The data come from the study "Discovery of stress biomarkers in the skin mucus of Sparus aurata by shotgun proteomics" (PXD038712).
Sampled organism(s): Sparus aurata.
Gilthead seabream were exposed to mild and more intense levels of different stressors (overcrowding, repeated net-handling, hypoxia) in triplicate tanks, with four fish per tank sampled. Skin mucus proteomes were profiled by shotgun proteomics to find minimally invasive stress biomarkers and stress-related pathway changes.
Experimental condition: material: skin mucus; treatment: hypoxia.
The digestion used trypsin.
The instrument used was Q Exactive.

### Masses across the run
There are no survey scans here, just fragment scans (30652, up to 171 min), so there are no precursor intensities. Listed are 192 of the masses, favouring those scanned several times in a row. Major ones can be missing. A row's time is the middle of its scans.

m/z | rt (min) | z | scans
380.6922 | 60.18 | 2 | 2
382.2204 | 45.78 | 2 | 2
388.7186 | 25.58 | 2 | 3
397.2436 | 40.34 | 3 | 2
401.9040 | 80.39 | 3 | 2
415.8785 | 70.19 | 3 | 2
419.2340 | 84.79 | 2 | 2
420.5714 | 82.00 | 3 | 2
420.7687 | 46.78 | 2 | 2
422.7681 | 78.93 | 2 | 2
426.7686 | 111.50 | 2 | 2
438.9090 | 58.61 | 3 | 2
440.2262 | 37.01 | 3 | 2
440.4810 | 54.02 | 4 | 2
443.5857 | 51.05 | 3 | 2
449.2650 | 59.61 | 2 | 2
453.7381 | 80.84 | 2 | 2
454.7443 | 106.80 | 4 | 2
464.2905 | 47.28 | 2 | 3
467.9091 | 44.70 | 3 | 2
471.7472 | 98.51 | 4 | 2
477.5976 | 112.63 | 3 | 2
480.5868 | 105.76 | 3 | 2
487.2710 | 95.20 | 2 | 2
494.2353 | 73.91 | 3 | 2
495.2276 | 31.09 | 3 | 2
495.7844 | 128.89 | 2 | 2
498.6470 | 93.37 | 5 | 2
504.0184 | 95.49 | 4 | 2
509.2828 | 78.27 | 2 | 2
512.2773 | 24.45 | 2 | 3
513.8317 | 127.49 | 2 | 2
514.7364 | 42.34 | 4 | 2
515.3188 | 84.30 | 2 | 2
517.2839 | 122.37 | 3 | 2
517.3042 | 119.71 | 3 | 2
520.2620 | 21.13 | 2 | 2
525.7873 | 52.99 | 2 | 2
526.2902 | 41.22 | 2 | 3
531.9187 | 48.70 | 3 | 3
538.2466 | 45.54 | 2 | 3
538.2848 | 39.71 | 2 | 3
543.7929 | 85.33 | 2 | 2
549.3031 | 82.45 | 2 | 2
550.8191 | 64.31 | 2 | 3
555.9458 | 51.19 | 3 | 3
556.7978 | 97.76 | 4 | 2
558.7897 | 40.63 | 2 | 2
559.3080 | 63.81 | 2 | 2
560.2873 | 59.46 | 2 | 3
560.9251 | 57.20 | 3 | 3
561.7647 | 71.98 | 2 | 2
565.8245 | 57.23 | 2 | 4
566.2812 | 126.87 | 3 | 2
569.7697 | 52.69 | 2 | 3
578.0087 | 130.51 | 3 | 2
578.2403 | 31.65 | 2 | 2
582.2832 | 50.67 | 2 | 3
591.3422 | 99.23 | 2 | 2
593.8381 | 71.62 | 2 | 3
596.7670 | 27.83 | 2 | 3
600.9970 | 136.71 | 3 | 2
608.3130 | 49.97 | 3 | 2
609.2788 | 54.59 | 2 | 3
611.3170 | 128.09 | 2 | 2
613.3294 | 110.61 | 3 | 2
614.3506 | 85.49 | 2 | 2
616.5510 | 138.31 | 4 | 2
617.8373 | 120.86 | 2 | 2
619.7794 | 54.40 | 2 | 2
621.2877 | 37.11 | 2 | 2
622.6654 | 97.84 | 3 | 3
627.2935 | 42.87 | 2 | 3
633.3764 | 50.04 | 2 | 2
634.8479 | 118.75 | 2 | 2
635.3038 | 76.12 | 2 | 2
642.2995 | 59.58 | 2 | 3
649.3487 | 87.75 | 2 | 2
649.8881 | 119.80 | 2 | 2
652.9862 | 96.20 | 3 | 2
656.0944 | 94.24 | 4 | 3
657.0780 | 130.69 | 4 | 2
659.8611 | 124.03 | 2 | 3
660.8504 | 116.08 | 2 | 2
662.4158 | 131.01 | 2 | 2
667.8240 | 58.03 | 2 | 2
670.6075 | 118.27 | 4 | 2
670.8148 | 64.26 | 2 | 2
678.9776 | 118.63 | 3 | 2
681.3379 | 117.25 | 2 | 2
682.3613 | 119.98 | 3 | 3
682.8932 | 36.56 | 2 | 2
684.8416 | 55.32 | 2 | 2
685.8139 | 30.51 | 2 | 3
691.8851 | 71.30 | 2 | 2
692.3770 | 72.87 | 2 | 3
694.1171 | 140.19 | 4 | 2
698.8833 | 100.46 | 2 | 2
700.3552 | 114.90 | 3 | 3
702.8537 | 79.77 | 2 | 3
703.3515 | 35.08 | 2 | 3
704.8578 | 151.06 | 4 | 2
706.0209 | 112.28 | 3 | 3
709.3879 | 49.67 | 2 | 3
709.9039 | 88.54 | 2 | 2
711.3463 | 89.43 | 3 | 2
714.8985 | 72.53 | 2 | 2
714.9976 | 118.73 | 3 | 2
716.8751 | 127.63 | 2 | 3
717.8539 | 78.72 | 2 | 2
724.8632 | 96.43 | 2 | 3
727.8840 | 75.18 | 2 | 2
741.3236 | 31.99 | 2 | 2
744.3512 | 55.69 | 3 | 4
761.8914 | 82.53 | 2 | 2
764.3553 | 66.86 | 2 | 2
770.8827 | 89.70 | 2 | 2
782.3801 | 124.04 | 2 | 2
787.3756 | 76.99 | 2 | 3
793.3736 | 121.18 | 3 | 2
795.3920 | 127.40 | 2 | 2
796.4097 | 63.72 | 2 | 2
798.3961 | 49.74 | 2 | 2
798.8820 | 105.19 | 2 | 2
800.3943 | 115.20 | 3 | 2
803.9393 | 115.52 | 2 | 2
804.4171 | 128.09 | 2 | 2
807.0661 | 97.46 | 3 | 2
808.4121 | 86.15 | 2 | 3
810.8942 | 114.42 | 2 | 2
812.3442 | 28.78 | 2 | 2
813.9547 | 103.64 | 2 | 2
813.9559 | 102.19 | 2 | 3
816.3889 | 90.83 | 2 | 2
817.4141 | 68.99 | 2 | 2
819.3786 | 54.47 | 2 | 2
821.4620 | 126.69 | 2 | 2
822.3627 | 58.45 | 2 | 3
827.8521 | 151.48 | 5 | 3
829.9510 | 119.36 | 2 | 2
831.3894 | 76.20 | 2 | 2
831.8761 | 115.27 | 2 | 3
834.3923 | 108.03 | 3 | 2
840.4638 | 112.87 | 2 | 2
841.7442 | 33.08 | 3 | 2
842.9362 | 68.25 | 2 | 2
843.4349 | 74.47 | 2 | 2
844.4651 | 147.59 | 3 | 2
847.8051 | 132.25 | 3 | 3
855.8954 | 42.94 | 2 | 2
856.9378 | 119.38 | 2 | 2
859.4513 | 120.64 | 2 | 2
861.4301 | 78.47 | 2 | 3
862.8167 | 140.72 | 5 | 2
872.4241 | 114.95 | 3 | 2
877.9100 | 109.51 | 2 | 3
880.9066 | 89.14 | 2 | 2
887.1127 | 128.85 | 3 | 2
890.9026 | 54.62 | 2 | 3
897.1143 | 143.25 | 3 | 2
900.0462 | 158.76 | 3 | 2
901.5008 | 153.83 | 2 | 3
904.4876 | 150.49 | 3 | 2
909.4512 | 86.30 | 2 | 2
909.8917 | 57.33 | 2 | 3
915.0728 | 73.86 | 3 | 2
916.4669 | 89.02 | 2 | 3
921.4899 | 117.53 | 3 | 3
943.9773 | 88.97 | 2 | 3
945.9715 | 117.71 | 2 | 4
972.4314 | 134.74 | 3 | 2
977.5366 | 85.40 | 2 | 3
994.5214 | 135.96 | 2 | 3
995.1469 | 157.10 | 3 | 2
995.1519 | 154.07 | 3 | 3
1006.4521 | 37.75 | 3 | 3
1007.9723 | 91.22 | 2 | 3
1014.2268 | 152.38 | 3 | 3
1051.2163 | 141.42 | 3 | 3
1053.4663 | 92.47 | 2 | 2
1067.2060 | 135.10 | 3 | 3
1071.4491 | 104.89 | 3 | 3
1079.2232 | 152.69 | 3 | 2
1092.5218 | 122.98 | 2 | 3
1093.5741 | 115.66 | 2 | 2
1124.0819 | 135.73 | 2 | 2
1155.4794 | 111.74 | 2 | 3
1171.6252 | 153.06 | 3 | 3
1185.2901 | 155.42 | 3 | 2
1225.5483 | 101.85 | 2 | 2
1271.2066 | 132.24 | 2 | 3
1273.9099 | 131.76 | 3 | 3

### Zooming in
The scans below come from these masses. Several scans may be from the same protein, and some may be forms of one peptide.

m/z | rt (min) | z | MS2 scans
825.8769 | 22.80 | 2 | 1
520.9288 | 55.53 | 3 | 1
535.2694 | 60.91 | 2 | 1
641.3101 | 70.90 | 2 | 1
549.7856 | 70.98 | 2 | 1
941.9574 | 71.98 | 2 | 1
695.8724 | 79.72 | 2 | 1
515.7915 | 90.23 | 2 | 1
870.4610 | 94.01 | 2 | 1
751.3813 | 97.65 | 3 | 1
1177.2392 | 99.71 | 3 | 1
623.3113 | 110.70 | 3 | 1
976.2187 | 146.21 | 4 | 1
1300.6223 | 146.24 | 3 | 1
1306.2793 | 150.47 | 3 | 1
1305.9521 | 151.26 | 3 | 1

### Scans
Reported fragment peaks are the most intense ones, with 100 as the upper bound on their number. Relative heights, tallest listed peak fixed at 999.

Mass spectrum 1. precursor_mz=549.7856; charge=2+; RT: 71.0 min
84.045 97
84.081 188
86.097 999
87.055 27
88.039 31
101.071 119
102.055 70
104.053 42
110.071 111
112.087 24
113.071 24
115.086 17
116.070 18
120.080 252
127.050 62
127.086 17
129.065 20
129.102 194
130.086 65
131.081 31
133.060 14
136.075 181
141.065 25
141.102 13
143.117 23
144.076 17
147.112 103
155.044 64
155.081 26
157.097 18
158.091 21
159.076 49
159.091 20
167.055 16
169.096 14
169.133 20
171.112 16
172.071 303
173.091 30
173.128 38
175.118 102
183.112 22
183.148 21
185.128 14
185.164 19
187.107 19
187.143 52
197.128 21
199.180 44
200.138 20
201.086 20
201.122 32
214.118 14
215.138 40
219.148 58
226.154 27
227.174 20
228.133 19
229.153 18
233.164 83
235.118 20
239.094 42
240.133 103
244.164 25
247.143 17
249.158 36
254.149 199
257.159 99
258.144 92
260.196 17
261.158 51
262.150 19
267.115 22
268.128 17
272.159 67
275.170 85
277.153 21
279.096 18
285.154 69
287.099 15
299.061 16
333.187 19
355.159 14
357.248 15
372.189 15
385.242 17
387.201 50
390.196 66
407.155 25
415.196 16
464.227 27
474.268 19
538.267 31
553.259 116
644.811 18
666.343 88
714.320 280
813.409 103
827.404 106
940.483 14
Assignment: GTLLYSMASR
Posterior probability: 95%
What each peak is: L/I immonium at 86.097; y6 at 714.320; b3-H2O at 254.149; Y immonium at 136.075; y7 at 827.404; y1 at 175.118; b3 at 272.159; b2 at 159.076; M immonium at 104.053; a2 at 131.081; y4 at 464.227; a3 at 244.164; b2-H2O at 141.065; R-NH3 immonium at 112.087; y1-NH3 at 158.091; y2 at 262.150; y3 at 333.187; b4 at 385.242; a4 at 357.248; y8 at 940.483
Another precursor seems to contribute: GNIFIYDQK, charge 2, m/z 549.28; its peaks: y1 at 147.112; b2 at 172.071; y2 at 275.170; b3 at 285.154; y3 at 390.196; y4 at 553.259; y5 at 666.343; y6 at 813.409

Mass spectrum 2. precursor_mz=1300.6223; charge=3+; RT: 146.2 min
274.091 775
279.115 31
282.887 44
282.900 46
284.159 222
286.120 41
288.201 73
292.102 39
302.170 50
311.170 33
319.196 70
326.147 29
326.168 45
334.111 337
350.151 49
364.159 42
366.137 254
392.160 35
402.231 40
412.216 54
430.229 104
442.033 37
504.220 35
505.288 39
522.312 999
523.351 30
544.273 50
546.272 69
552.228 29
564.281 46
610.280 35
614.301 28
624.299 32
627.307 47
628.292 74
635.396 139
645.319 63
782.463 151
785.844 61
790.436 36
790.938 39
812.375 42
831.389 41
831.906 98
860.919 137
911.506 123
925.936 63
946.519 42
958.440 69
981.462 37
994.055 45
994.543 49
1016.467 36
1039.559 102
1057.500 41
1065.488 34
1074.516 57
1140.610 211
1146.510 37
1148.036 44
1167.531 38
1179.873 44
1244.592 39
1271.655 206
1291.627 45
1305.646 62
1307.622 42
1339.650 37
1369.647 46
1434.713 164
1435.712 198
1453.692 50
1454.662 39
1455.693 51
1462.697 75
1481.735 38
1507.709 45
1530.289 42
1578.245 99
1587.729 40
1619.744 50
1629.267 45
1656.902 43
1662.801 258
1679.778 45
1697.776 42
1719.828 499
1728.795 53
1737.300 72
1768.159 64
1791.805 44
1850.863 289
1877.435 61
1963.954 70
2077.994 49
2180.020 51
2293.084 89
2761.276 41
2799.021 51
Assignment: STLQNTTTEGMQTTLNTNLMGPMYMTQEFLPHLR
Posterior probability: 99%
What each peak is: y4 at 522.312; y14 at 1719.828; y15 at 1850.863; y13 at 1662.801; b3-H2O at 284.159; y9 at 1140.610; y10 at 1271.655; y11 M+1 at 1435.712; y11 at 1434.713; y6 at 782.463; y5 at 635.396; y7 at 911.506; b4 at 430.229; y8 at 1039.559; y13²⁺ at 831.906; y19 at 2293.084; y25²⁺ at 1462.697; b6-NH3 at 628.292; y2 at 288.201; y16 at 1963.954; b9-H2O at 958.440; b6 at 645.319; y15²⁺ at 925.936; b4-H2O at 412.216; y28-NH3²⁺ at 1619.744; b5 at 544.273; b3 at 302.170; y25-H2O²⁺ at 1453.692; y17 at 2077.994; b6-H2O at 627.307; internal-MGP at 286.120; a4 at 402.231; y4-NH3 at 505.288; b11-H2O at 1146.510; internal-PMY at 392.160

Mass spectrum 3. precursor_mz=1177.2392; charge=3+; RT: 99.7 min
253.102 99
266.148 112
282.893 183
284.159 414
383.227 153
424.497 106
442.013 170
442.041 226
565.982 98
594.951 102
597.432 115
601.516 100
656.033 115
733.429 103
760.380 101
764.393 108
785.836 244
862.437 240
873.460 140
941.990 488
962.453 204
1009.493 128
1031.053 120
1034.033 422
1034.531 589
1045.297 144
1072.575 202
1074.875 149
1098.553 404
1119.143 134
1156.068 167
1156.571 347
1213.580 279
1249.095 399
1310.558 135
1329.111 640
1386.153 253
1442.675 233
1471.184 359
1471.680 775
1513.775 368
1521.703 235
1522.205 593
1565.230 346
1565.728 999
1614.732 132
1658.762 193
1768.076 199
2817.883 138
Assignment: ITSVSTGNLC(+57.02)ADDEPSPPRPEAYPIPTQTYPR
Posterior probability: 90%
What each peak is: y28²⁺ M+1 at 1565.728; y26²⁺ M+1 at 1471.680; y23²⁺ at 1329.111; y27²⁺ M+1 at 1522.205; y18²⁺ M+1 at 1034.531; y16²⁺ at 941.990; y18²⁺ at 1034.033; b3-H2O at 284.159; y19²⁺ at 1098.553; y22²⁺ at 1249.095; y26²⁺ at 1471.184; y20²⁺ M+1 at 1156.571; y28²⁺ at 1565.230; y21²⁺ at 1213.580; y7 at 862.437; y27²⁺ at 1521.703; y25²⁺ at 1442.675; y9 at 1072.575; y20²⁺ at 1156.068; b4-H2O at 383.227; b9 at 873.460; b8 at 760.380

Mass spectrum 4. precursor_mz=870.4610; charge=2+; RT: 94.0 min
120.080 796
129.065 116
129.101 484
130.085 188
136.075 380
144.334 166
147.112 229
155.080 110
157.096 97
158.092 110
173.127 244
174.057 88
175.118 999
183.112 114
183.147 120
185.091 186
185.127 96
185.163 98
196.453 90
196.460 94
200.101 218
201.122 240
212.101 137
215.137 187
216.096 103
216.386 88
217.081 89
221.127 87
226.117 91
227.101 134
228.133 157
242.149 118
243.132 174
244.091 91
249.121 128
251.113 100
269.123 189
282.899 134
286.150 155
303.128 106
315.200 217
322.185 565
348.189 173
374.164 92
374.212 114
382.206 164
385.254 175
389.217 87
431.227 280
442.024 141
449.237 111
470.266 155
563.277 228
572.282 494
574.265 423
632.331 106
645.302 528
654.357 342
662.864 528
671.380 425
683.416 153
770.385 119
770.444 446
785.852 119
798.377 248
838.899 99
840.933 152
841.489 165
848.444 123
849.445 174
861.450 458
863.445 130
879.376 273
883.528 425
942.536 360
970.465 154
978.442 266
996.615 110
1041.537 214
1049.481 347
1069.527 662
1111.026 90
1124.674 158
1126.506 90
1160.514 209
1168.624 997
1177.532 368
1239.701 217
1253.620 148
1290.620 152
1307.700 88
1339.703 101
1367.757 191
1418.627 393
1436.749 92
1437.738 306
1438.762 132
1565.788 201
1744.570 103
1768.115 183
Assignment: (+42.01)-MIERPETAVPSIAQR
Posterior probability: 99%
What each peak is: y1 at 175.118; y11 at 1168.624; b9 at 1069.527; y12²⁺ at 662.864; b4 at 572.282; p-H2O²⁺ at 861.450; y7 at 770.444; y6 at 671.380; y9 at 942.536; y6-NH3 at 654.357; b13 at 1437.738; b6 at 798.377; a9 at 1041.537; b14 at 1565.788; y8 at 841.489; y4-NH3 at 470.266; y2-NH3 at 286.150; b8 at 970.465; b11 at 1253.620; a6 at 770.385; y3 at 374.212; y1-NH3 at 158.092; y13-NH3 at 1436.749; y12-NH3 at 1307.700; b1 at 174.057
Another precursor seems to contribute: SSQAQDQIISGGLAPLR, charge 2, m/z 870.97; its peaks: b3 at 303.128; b4 at 374.164; y3 at 385.254; y7 at 683.416; y9 at 883.528; y10 at 996.615; y11 at 1124.674; y12 at 1239.701; y13 at 1367.757

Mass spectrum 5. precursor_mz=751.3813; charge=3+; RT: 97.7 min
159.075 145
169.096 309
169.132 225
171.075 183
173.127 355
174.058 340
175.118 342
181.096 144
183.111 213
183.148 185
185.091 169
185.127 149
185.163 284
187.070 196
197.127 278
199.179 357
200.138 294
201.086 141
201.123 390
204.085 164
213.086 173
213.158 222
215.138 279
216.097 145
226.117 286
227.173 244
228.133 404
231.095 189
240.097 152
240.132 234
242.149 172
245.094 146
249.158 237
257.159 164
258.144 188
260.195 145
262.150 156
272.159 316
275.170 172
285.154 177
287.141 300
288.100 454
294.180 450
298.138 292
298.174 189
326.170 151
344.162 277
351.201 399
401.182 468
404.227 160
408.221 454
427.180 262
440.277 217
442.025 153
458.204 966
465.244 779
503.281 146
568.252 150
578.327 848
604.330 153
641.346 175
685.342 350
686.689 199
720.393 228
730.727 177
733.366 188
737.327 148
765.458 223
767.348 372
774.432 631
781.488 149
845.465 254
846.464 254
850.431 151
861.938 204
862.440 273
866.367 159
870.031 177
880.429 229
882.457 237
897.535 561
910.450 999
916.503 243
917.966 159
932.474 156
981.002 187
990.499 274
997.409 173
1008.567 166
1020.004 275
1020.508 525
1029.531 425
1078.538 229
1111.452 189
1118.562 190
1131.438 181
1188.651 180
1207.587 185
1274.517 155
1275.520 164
Assignment: (+42.01)-MNLQRPQPAEEAAGLTEVQK
Posterior probability: 99%
What each peak is: b7 at 910.450; y7 at 774.432; b3 at 401.182; b2 at 288.100; b5 at 685.342; b1 at 174.058; internal-GLT at 272.159; internal-PAE at 298.138; y16²⁺ at 862.440; internal-PAEE at 427.180; y8 M+1 at 846.464; y8 at 845.465; y9 at 916.503; a7 at 882.457; b9 at 1078.538; y2-NH3 at 258.144; b10 at 1207.587; y2 at 275.170; internal-AGL at 242.149; y2-H2O at 257.159; y17-NH3²⁺ at 917.966; y5 at 604.330; y4 at 503.281

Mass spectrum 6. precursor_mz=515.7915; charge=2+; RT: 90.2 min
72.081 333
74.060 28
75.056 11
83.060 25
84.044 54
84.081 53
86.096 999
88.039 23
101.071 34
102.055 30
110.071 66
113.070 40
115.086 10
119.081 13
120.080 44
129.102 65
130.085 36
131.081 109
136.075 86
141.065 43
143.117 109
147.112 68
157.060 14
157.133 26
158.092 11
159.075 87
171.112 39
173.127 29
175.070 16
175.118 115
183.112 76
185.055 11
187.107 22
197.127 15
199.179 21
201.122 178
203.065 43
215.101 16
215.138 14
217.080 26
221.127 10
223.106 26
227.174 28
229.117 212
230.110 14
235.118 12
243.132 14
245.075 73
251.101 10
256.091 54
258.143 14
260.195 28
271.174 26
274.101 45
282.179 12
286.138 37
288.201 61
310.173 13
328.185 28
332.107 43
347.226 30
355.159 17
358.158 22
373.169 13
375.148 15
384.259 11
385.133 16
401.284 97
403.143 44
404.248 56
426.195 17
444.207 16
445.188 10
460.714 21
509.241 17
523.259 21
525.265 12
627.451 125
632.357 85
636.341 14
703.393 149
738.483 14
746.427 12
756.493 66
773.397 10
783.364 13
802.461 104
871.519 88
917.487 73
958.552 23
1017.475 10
Assignment: LDVADLGSIK
Posterior probability: 99%
What each peak is: L/I immonium at 86.096; V immonium at 72.081; b2 at 229.117; a2 at 201.122; y7 at 703.393; internal-VA-CO at 143.117; y8 at 802.461; y6 at 632.357; y9 at 917.487; y1 at 147.112; y1-H2O at 129.102; y4 at 404.248; K-NH3 immonium at 84.081; internal-VA at 171.112; internal-DVA at 286.138; y1-NH3 at 130.085; y3 at 347.226; b3 at 328.185; y2 at 260.195; D immonium at 88.039; internal-DV-CO at 187.107; internal-DV at 215.101; internal-LGS at 258.143; internal-DLGS at 373.169; b3-H2O at 310.173

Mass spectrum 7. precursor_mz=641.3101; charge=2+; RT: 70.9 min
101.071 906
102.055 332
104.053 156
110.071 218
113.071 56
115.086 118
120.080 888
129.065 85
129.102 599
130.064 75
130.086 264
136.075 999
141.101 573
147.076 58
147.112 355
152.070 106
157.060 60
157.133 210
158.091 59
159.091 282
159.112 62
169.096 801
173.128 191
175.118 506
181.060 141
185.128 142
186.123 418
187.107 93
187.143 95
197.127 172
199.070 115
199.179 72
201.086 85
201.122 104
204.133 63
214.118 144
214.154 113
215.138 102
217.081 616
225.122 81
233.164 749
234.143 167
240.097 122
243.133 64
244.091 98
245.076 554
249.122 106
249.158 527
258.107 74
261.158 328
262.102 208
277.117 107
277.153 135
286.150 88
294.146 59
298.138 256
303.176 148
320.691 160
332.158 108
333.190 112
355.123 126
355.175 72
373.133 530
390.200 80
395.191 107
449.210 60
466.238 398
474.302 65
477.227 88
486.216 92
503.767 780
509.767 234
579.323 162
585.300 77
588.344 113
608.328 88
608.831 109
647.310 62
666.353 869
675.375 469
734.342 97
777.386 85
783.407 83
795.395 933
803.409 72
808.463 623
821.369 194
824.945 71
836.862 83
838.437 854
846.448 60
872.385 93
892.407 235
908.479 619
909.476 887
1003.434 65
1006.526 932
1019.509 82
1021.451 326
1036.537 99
Assignment: LFEASSANEWK
Posterior probability: 98%
What each peak is: F immonium at 120.080; a2 at 233.164; y1-H2O at 129.102; y1 at 147.112; E immonium at 102.055; b2 at 261.158; y9 at 1021.451; W immonium at 159.091; y1-NH3 at 130.086; y8 at 892.407; y7 at 821.369; y2 at 333.190; y6 at 734.342; b3 at 390.200; y9-H2O at 1003.434; y5 at 647.310
Another precursor seems to contribute: DEQLESLYQR, charge 2, m/z 640.81; its peaks: y1 at 175.118; b2 at 245.076; y2 at 303.176; b3 at 373.133; y3 at 466.238; b4 at 486.216; y4 at 579.323; y5 at 666.353; y6 at 795.395; y7 at 908.479; y8 at 1036.537

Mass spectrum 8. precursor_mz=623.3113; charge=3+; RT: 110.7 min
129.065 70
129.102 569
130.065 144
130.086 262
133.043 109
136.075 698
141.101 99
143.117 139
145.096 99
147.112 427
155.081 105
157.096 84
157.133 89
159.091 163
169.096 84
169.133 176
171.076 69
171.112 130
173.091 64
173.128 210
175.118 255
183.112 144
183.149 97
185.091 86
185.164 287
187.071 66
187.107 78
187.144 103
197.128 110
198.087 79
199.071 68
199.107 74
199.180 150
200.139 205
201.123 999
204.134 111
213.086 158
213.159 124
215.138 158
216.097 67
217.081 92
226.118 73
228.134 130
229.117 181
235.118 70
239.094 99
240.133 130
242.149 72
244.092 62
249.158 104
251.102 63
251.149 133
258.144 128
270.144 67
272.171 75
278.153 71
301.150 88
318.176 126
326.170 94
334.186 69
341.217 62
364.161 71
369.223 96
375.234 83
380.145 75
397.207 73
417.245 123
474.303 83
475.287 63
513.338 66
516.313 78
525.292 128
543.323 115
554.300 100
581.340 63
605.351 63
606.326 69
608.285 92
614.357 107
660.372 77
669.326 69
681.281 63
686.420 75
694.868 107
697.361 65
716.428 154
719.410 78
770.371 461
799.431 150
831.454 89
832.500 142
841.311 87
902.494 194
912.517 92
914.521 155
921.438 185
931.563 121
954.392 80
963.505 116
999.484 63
Assignment: IPEHMWC(+57.02)PTSLVVNGK
Posterior probability: 99%
What each peak is: y1-H2O at 129.102; y1 at 147.112; y1-NH3 at 130.086; W immonium at 159.091; y9 at 914.521; y7 at 716.428; y3 at 318.176; y4 at 417.245; y2 at 204.134; C(cam) immonium at 133.043; a2 at 183.149; b5 at 608.285; y3-NH3 at 301.150; b7 at 954.392; y5 at 516.313; y2-NH3 at 187.107

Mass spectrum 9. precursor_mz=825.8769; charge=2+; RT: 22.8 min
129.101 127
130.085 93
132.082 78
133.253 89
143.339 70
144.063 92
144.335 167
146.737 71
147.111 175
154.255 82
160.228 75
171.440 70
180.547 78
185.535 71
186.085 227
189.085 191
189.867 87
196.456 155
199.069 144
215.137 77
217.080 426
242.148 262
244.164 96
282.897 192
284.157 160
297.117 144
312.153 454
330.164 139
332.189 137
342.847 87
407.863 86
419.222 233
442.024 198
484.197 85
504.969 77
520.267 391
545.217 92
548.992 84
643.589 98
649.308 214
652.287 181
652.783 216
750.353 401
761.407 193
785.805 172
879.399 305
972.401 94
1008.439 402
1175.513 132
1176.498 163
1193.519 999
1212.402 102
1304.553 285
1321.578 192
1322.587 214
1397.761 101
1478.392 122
Assignment: DTIQGQEETETSGQK
Posterior probability: 99%
What each peak is: y11 at 1193.519; b3-H2O at 312.153; b2 at 217.080; y9 at 1008.439; y7 at 750.353; y5 at 520.267; y8 at 879.399; y12-NH3 at 1304.553; internal-IQ at 242.148; y4 at 419.222; internal-QG at 186.085; y12-NH3²⁺ at 652.783; y6 at 649.308; y12 M+1 at 1322.587; y12 at 1321.578; a2 at 189.085; y12-H2O²⁺ at 652.287; y1 at 147.111; y11-NH3 at 1176.498; b2-H2O at 199.069; b3 at 330.164; y3 at 332.189; y11-H2O at 1175.513; y1-H2O at 129.101; y1-NH3 at 130.085; internal-TI at 215.137

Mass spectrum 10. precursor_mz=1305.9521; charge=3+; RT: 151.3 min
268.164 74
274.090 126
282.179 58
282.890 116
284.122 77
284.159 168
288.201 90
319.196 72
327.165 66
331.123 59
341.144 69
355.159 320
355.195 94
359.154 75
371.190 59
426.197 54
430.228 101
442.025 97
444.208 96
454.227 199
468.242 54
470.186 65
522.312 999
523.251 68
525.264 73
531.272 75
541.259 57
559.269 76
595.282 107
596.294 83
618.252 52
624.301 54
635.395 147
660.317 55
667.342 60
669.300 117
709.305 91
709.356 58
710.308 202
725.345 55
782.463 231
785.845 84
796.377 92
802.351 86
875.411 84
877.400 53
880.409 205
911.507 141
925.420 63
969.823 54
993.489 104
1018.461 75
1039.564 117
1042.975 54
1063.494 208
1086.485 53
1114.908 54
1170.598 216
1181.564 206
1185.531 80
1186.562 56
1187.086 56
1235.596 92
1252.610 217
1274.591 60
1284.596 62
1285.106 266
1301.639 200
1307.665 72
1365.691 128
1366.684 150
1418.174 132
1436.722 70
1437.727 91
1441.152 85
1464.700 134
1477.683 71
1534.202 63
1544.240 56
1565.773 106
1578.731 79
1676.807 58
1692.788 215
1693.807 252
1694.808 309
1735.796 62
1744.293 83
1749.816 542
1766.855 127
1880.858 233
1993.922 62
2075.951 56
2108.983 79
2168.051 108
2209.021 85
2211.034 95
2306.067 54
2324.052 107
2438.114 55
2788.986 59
Assignment: STLQNTTTEGMQTTLNTNLMGPMYM(+15.99)TQEFLPHLR
Posterior probability: 25%
Could also be: STLQNTTTEGMQTTLNTNLMGPM(+15.99)YMTQEFLPHLR (prob. 15%); STLQNTTTEGMQTTLNTNLM(+15.99)GPMYMTQEFLPHLR (prob. 10%); STLQNTTTEGM(+15.99)QTTLNTNLMGPMYMTQEFLPHLR (prob. 5%); something unlisted (prob. 45%)
What each peak is for the first candidate: y4 at 522.312; y6 at 782.463; b3-H2O at 284.159; y5 at 635.395; y7 at 911.507; y8 at 1039.564; b4 at 430.228; y2 at 288.201; y15-NH3²⁺ at 925.420

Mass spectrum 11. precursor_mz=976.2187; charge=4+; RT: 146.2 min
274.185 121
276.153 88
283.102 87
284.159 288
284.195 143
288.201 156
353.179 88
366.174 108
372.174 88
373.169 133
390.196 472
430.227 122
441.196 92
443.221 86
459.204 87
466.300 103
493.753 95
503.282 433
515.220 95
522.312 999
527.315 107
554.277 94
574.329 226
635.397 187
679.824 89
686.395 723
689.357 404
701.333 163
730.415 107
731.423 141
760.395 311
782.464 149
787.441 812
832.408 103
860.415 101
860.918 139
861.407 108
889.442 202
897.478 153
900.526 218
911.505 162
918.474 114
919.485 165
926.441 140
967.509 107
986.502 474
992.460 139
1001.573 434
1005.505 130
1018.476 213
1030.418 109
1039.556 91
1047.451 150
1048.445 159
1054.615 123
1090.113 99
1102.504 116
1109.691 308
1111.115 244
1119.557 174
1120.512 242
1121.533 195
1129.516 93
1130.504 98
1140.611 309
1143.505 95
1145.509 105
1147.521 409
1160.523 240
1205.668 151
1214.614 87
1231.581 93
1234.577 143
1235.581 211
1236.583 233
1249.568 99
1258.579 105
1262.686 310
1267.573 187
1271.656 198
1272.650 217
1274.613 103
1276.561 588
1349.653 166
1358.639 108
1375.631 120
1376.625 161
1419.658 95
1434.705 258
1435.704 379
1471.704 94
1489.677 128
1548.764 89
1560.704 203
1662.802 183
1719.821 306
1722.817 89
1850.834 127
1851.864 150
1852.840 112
Assignment: STLQETTAEGM(+15.99)QTTLNTNLMGPMYMTQEFLPHLR picked at isotope +1
Posterior probability: 85%
Could also be: STVQKTTAEGM(+15.99)QTTLNTNLM(+15.99)GPMYMTQEFLPHLR (prob. 5%)
What each peak is for the first candidate: y4 at 522.312; y11 M+1 at 1435.704; y9 at 1140.611; y14 at 1719.821; b3-H2O at 284.159; y11 at 1434.705; y10 M+1 at 1272.650; b10 at 1018.476; y10 at 1271.656; y5 at 635.397; y13 at 1662.802; y7 at 911.505; y2 at 288.201; y6 at 782.464; y14²⁺ M+1 at 860.918; b4 at 430.227; b8 at 832.408; y14²⁺ at 860.415; y8 at 1039.556; internal-LNTN at 443.221

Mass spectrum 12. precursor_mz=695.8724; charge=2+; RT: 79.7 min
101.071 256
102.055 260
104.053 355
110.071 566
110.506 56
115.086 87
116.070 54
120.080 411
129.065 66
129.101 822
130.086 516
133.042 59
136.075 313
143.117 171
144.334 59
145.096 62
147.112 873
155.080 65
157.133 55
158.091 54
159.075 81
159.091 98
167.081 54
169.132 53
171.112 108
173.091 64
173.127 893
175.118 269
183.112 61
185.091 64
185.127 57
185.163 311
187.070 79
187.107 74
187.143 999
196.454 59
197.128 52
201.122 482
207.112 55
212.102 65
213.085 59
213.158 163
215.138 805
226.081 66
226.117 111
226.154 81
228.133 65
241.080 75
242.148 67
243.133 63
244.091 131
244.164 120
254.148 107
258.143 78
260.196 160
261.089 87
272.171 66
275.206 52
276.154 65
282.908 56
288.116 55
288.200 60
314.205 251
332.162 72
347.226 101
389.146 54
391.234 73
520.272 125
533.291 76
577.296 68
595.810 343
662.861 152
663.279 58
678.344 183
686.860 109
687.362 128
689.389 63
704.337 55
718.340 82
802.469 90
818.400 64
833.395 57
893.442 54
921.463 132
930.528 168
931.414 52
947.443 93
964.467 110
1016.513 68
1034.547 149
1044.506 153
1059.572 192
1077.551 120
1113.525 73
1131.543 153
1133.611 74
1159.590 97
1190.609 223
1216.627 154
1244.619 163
Assignment: SLMEQLRGESLK
Posterior probability: 99%
What each peak is: a2 at 173.127; y1 at 147.112; y1-H2O at 129.101; y1-NH3 at 130.086; b2 at 201.122; M immonium at 104.053; y10²⁺ at 595.810; E immonium at 102.055; Q immonium at 101.071; y10 at 1190.609; y9 at 1059.572; y8 at 930.528; b11 at 1244.619; y2 at 260.196; a11 at 1216.627; b10 at 1131.543; b9 at 1044.506; p-H2O²⁺ M+1 at 687.362; p-H2O²⁺ at 686.860; y3 at 347.226; y7 at 802.469; y5 at 533.291; b10-H2O at 1113.525; b3 at 332.162; a9 at 1016.513; y6 at 689.389; b2-H2O at 183.112; internal-MEQ at 389.146

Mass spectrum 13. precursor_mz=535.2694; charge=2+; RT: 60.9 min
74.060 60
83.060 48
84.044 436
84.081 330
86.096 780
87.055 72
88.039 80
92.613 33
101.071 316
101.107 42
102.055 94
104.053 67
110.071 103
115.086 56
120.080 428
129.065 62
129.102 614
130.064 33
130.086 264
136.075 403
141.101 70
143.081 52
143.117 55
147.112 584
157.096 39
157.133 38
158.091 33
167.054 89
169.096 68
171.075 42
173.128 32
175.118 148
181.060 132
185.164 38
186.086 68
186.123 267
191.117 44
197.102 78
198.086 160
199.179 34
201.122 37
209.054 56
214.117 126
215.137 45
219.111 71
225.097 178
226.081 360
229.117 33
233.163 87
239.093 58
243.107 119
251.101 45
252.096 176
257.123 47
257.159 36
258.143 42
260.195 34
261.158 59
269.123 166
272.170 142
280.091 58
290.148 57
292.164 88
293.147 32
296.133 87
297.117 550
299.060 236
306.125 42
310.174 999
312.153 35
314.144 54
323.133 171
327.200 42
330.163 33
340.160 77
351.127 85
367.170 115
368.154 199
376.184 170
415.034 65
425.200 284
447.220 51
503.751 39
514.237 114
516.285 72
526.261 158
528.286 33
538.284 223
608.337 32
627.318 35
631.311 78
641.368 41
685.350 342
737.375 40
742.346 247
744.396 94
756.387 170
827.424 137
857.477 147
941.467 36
Assignment: QNAAFLDYK
Posterior probability: 99%
What each peak is: y2 at 310.174; L/I immonium at 86.096; y1-H2O at 129.102; y1 at 147.112; b3-NH3 at 297.117; Q-NH3 immonium at 84.044; F immonium at 120.080; Y immonium at 136.075; b2-NH3 at 226.081; y5 at 685.350; K-NH3 immonium at 84.081; a1 at 101.071; y3 at 425.200; y1-NH3 at 130.086; b7-H2O at 742.346; y4 at 538.284; b4-NH3 at 368.154; b2-H2O at 225.097; internal-FLD at 376.184; y6 at 756.387; p-H2O²⁺ at 526.261; y7 at 827.424; b2 at 243.107; b4-H2O at 367.170; b5-H2O at 514.237; y2-H2O at 292.164; b3-H2O at 296.133; internal-FL-CO at 233.163; D immonium at 88.039; N immonium at 87.055; internal-AF at 219.111; internal-NA at 186.086; internal-FL at 261.158; internal-AAF at 290.148; internal-AA-CO at 115.086; b3 at 314.144; internal-AA at 143.081; internal-AFLD at 447.220; internal-NAA at 257.123; internal-AF-CO at 191.117; K immonium at 101.107; internal-LD-CO at 201.122; y8 at 941.467; b6-H2O at 627.318; internal-LD at 229.117; internal-NA-CO at 158.091; y2-NH3 at 293.147

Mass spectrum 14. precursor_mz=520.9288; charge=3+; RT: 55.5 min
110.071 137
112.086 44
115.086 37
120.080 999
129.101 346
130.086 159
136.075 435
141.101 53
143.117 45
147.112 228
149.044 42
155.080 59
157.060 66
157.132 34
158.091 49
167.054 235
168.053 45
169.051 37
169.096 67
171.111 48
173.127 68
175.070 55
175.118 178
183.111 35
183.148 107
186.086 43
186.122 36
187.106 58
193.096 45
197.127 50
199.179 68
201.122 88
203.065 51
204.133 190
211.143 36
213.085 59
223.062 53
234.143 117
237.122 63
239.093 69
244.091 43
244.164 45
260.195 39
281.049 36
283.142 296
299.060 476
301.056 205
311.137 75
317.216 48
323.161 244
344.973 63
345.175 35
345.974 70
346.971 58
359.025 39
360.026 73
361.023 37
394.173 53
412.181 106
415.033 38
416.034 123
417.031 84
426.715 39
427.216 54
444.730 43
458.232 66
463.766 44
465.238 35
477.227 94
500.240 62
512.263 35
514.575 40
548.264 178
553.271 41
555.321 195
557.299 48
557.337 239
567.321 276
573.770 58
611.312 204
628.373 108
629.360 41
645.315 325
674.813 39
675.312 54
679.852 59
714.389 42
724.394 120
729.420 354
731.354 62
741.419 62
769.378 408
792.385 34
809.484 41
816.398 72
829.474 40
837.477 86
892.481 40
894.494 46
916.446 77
Assignment: SDVRVPDFPANESK
Posterior probability: 99%
What each peak is: F immonium at 120.080; b7 at 769.378; y1-H2O at 129.101; y6 at 645.315; y6²⁺ at 323.161; y1 at 147.112; y5 at 548.264; y1-NH3 at 130.086; y2 at 234.143; y4 at 477.227; b8 at 916.446; b4 at 458.232; y12²⁺ at 679.852; a2 at 175.070; b2 at 203.065; b5 at 557.299; R-NH3 immonium at 112.086; y3-H2O at 345.175; y7 at 792.385
Another precursor seems to contribute: FYTAPTAIR, charge 2, m/z 520.28; its peaks: y1 at 175.118; b2 at 311.137; b3 at 412.181; y5 at 557.337; y6 at 628.373; y7 at 729.420; y8 at 892.481

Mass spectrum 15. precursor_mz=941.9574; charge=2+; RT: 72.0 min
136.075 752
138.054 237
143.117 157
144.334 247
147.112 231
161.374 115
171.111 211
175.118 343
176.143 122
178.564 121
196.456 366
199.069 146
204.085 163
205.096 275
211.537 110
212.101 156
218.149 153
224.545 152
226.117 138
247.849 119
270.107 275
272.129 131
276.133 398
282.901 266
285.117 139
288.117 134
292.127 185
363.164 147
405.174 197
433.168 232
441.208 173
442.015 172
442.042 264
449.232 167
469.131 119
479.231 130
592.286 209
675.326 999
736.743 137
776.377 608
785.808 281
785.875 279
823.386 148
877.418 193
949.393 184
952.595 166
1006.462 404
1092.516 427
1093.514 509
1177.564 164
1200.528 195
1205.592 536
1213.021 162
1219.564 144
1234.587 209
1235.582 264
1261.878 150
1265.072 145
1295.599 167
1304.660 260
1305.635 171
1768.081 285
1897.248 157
Assignment: ESAYQVLSQTTPENTSK
Posterior probability: 99%
What each peak is: y6 at 675.326; Y immonium at 136.075; y7 at 776.377; y11 at 1205.592; y10 M+1 at 1093.514; y10 at 1092.516; b3-H2O at 270.107; y12 at 1304.660; b4-H2O at 433.168; y1 at 147.112; y8 at 877.418; y4 at 449.232; internal-AYQ at 363.164; b2-H2O at 199.069; b3 at 288.117

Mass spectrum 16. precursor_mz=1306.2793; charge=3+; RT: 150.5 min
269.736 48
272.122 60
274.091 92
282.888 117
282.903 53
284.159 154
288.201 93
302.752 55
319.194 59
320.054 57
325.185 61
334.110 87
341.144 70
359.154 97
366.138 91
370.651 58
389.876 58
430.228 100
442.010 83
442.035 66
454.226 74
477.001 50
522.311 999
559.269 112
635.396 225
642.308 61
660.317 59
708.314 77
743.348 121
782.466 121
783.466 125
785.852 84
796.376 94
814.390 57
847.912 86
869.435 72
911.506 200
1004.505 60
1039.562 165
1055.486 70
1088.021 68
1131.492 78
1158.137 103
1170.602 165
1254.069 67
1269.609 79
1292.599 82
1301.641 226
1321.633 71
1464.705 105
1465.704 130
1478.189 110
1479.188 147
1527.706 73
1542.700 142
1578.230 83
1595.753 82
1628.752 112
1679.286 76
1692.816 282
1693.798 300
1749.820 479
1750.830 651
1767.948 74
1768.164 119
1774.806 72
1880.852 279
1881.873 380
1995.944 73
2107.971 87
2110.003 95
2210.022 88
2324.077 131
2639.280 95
Assignment: STLQETTAEGMQTTLNTNLMGPM(+15.99)YM(+15.99)TQEFLPHLR
Posterior probability: 60%
Could also be: STLQETTAEGMQTTLNTNLM(+15.99)GPMYM(+15.99)TQEFLPHLR (prob. 15%); STLQETTAEGMQTTLNTNLM(+15.99)GPM(+15.99)YMTQEFLPHLR (prob. 15%)
What each peak is for the first candidate: y4 at 522.311; y5 at 635.396; y7 at 911.506; y8 at 1039.562; b3-H2O at 284.159; b7-H2O at 743.348; y6 at 782.466; b5 at 559.269; b4 at 430.228; internal-QET at 359.154; y17 at 2110.003; y2 at 288.201; y13²⁺ at 847.912; b11-H2O at 1131.492; y16 at 1995.944; internal-QET-H2O at 341.144; y17²⁺ at 1055.486; b6-H2O at 642.308; b6 at 660.317; b8-H2O at 814.390

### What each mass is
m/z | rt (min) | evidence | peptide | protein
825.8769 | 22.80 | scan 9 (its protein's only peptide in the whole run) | DTIQGQEETETSGQK | Zgc:152774 (A0A671W0X2) (rests on one peptide)
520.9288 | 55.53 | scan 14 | SDVRVPDFPANESK | QARS1
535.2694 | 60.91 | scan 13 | QNAAFLDYK | C-factor-like (A0A671YXM1)
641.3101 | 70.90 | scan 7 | LFEASSANEWK | APAF1
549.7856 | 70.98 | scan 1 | GTLLYSMASR | QARS1
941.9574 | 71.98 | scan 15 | ESAYQVLSQTTPENTSK | MICAL1
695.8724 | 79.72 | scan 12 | SLMEQLRGESLK | QARS1
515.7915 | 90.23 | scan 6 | LDVADLGSIK | C-factor-like (A0A671YXM1)
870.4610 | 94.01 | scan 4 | (+42.01)-MIERPETAVPSIAQR | Septin (A0A671WH03)
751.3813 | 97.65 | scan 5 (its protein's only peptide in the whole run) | (+42.01)-MNLQRPQPAEEAAGLTEVQK | NACHT domain-containing protein (A0A671WZN5) (rests on one peptide)
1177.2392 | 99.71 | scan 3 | ITSVSTGNLC(+57.02)ADDEPSPPRPEAYPIPTQTYPR | AFDN
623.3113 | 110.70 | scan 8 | IPEHMWC(+57.02)PTSLVVNGK | Trans-1,2-dihydrobenzene-1,2-diol dehydrogenase (A0A671VNL1)
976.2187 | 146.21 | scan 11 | STLQETTAEGM(+15.99)QTTLNTNLMGPMYMTQEFLPHLR picked at isotope +1 | a variant or close relative of C-factor-like (A0A671YXM1)
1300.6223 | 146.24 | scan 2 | STLQNTTTEGMQTTLNTNLMGPMYMTQEFLPHLR | a variant or close relative of C-factor-like (A0A671YXM1)
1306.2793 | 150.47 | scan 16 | STLQETTAEGMQTTLNTNLMGPM(+15.99)YM(+15.99)TQEFLPHLR (site uncertain) | a variant or close relative of C-factor-like (A0A671YXM1)
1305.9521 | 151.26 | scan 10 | STLQNTTTEGMQTTLNTNLMGPMYM(+15.99)TQEFLPHLR (only a guess) | a variant or close relative of C-factor-like (A0A671YXM1), if the peptide is right

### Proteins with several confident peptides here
- Scans 1, 12 and 14: 3 peptides of Glutamine--tRNA ligase (QARS1, A0A671WX03). These scans cover residues 52-61, 218-229 and 587-600 of its 774 residues.
- Scans 2, 6, 11, 13 and 16: 4 peptides of C-factor-like (LOC115575889, A0A671YXM1) or of its close relatives. Scan 10 may belong here too.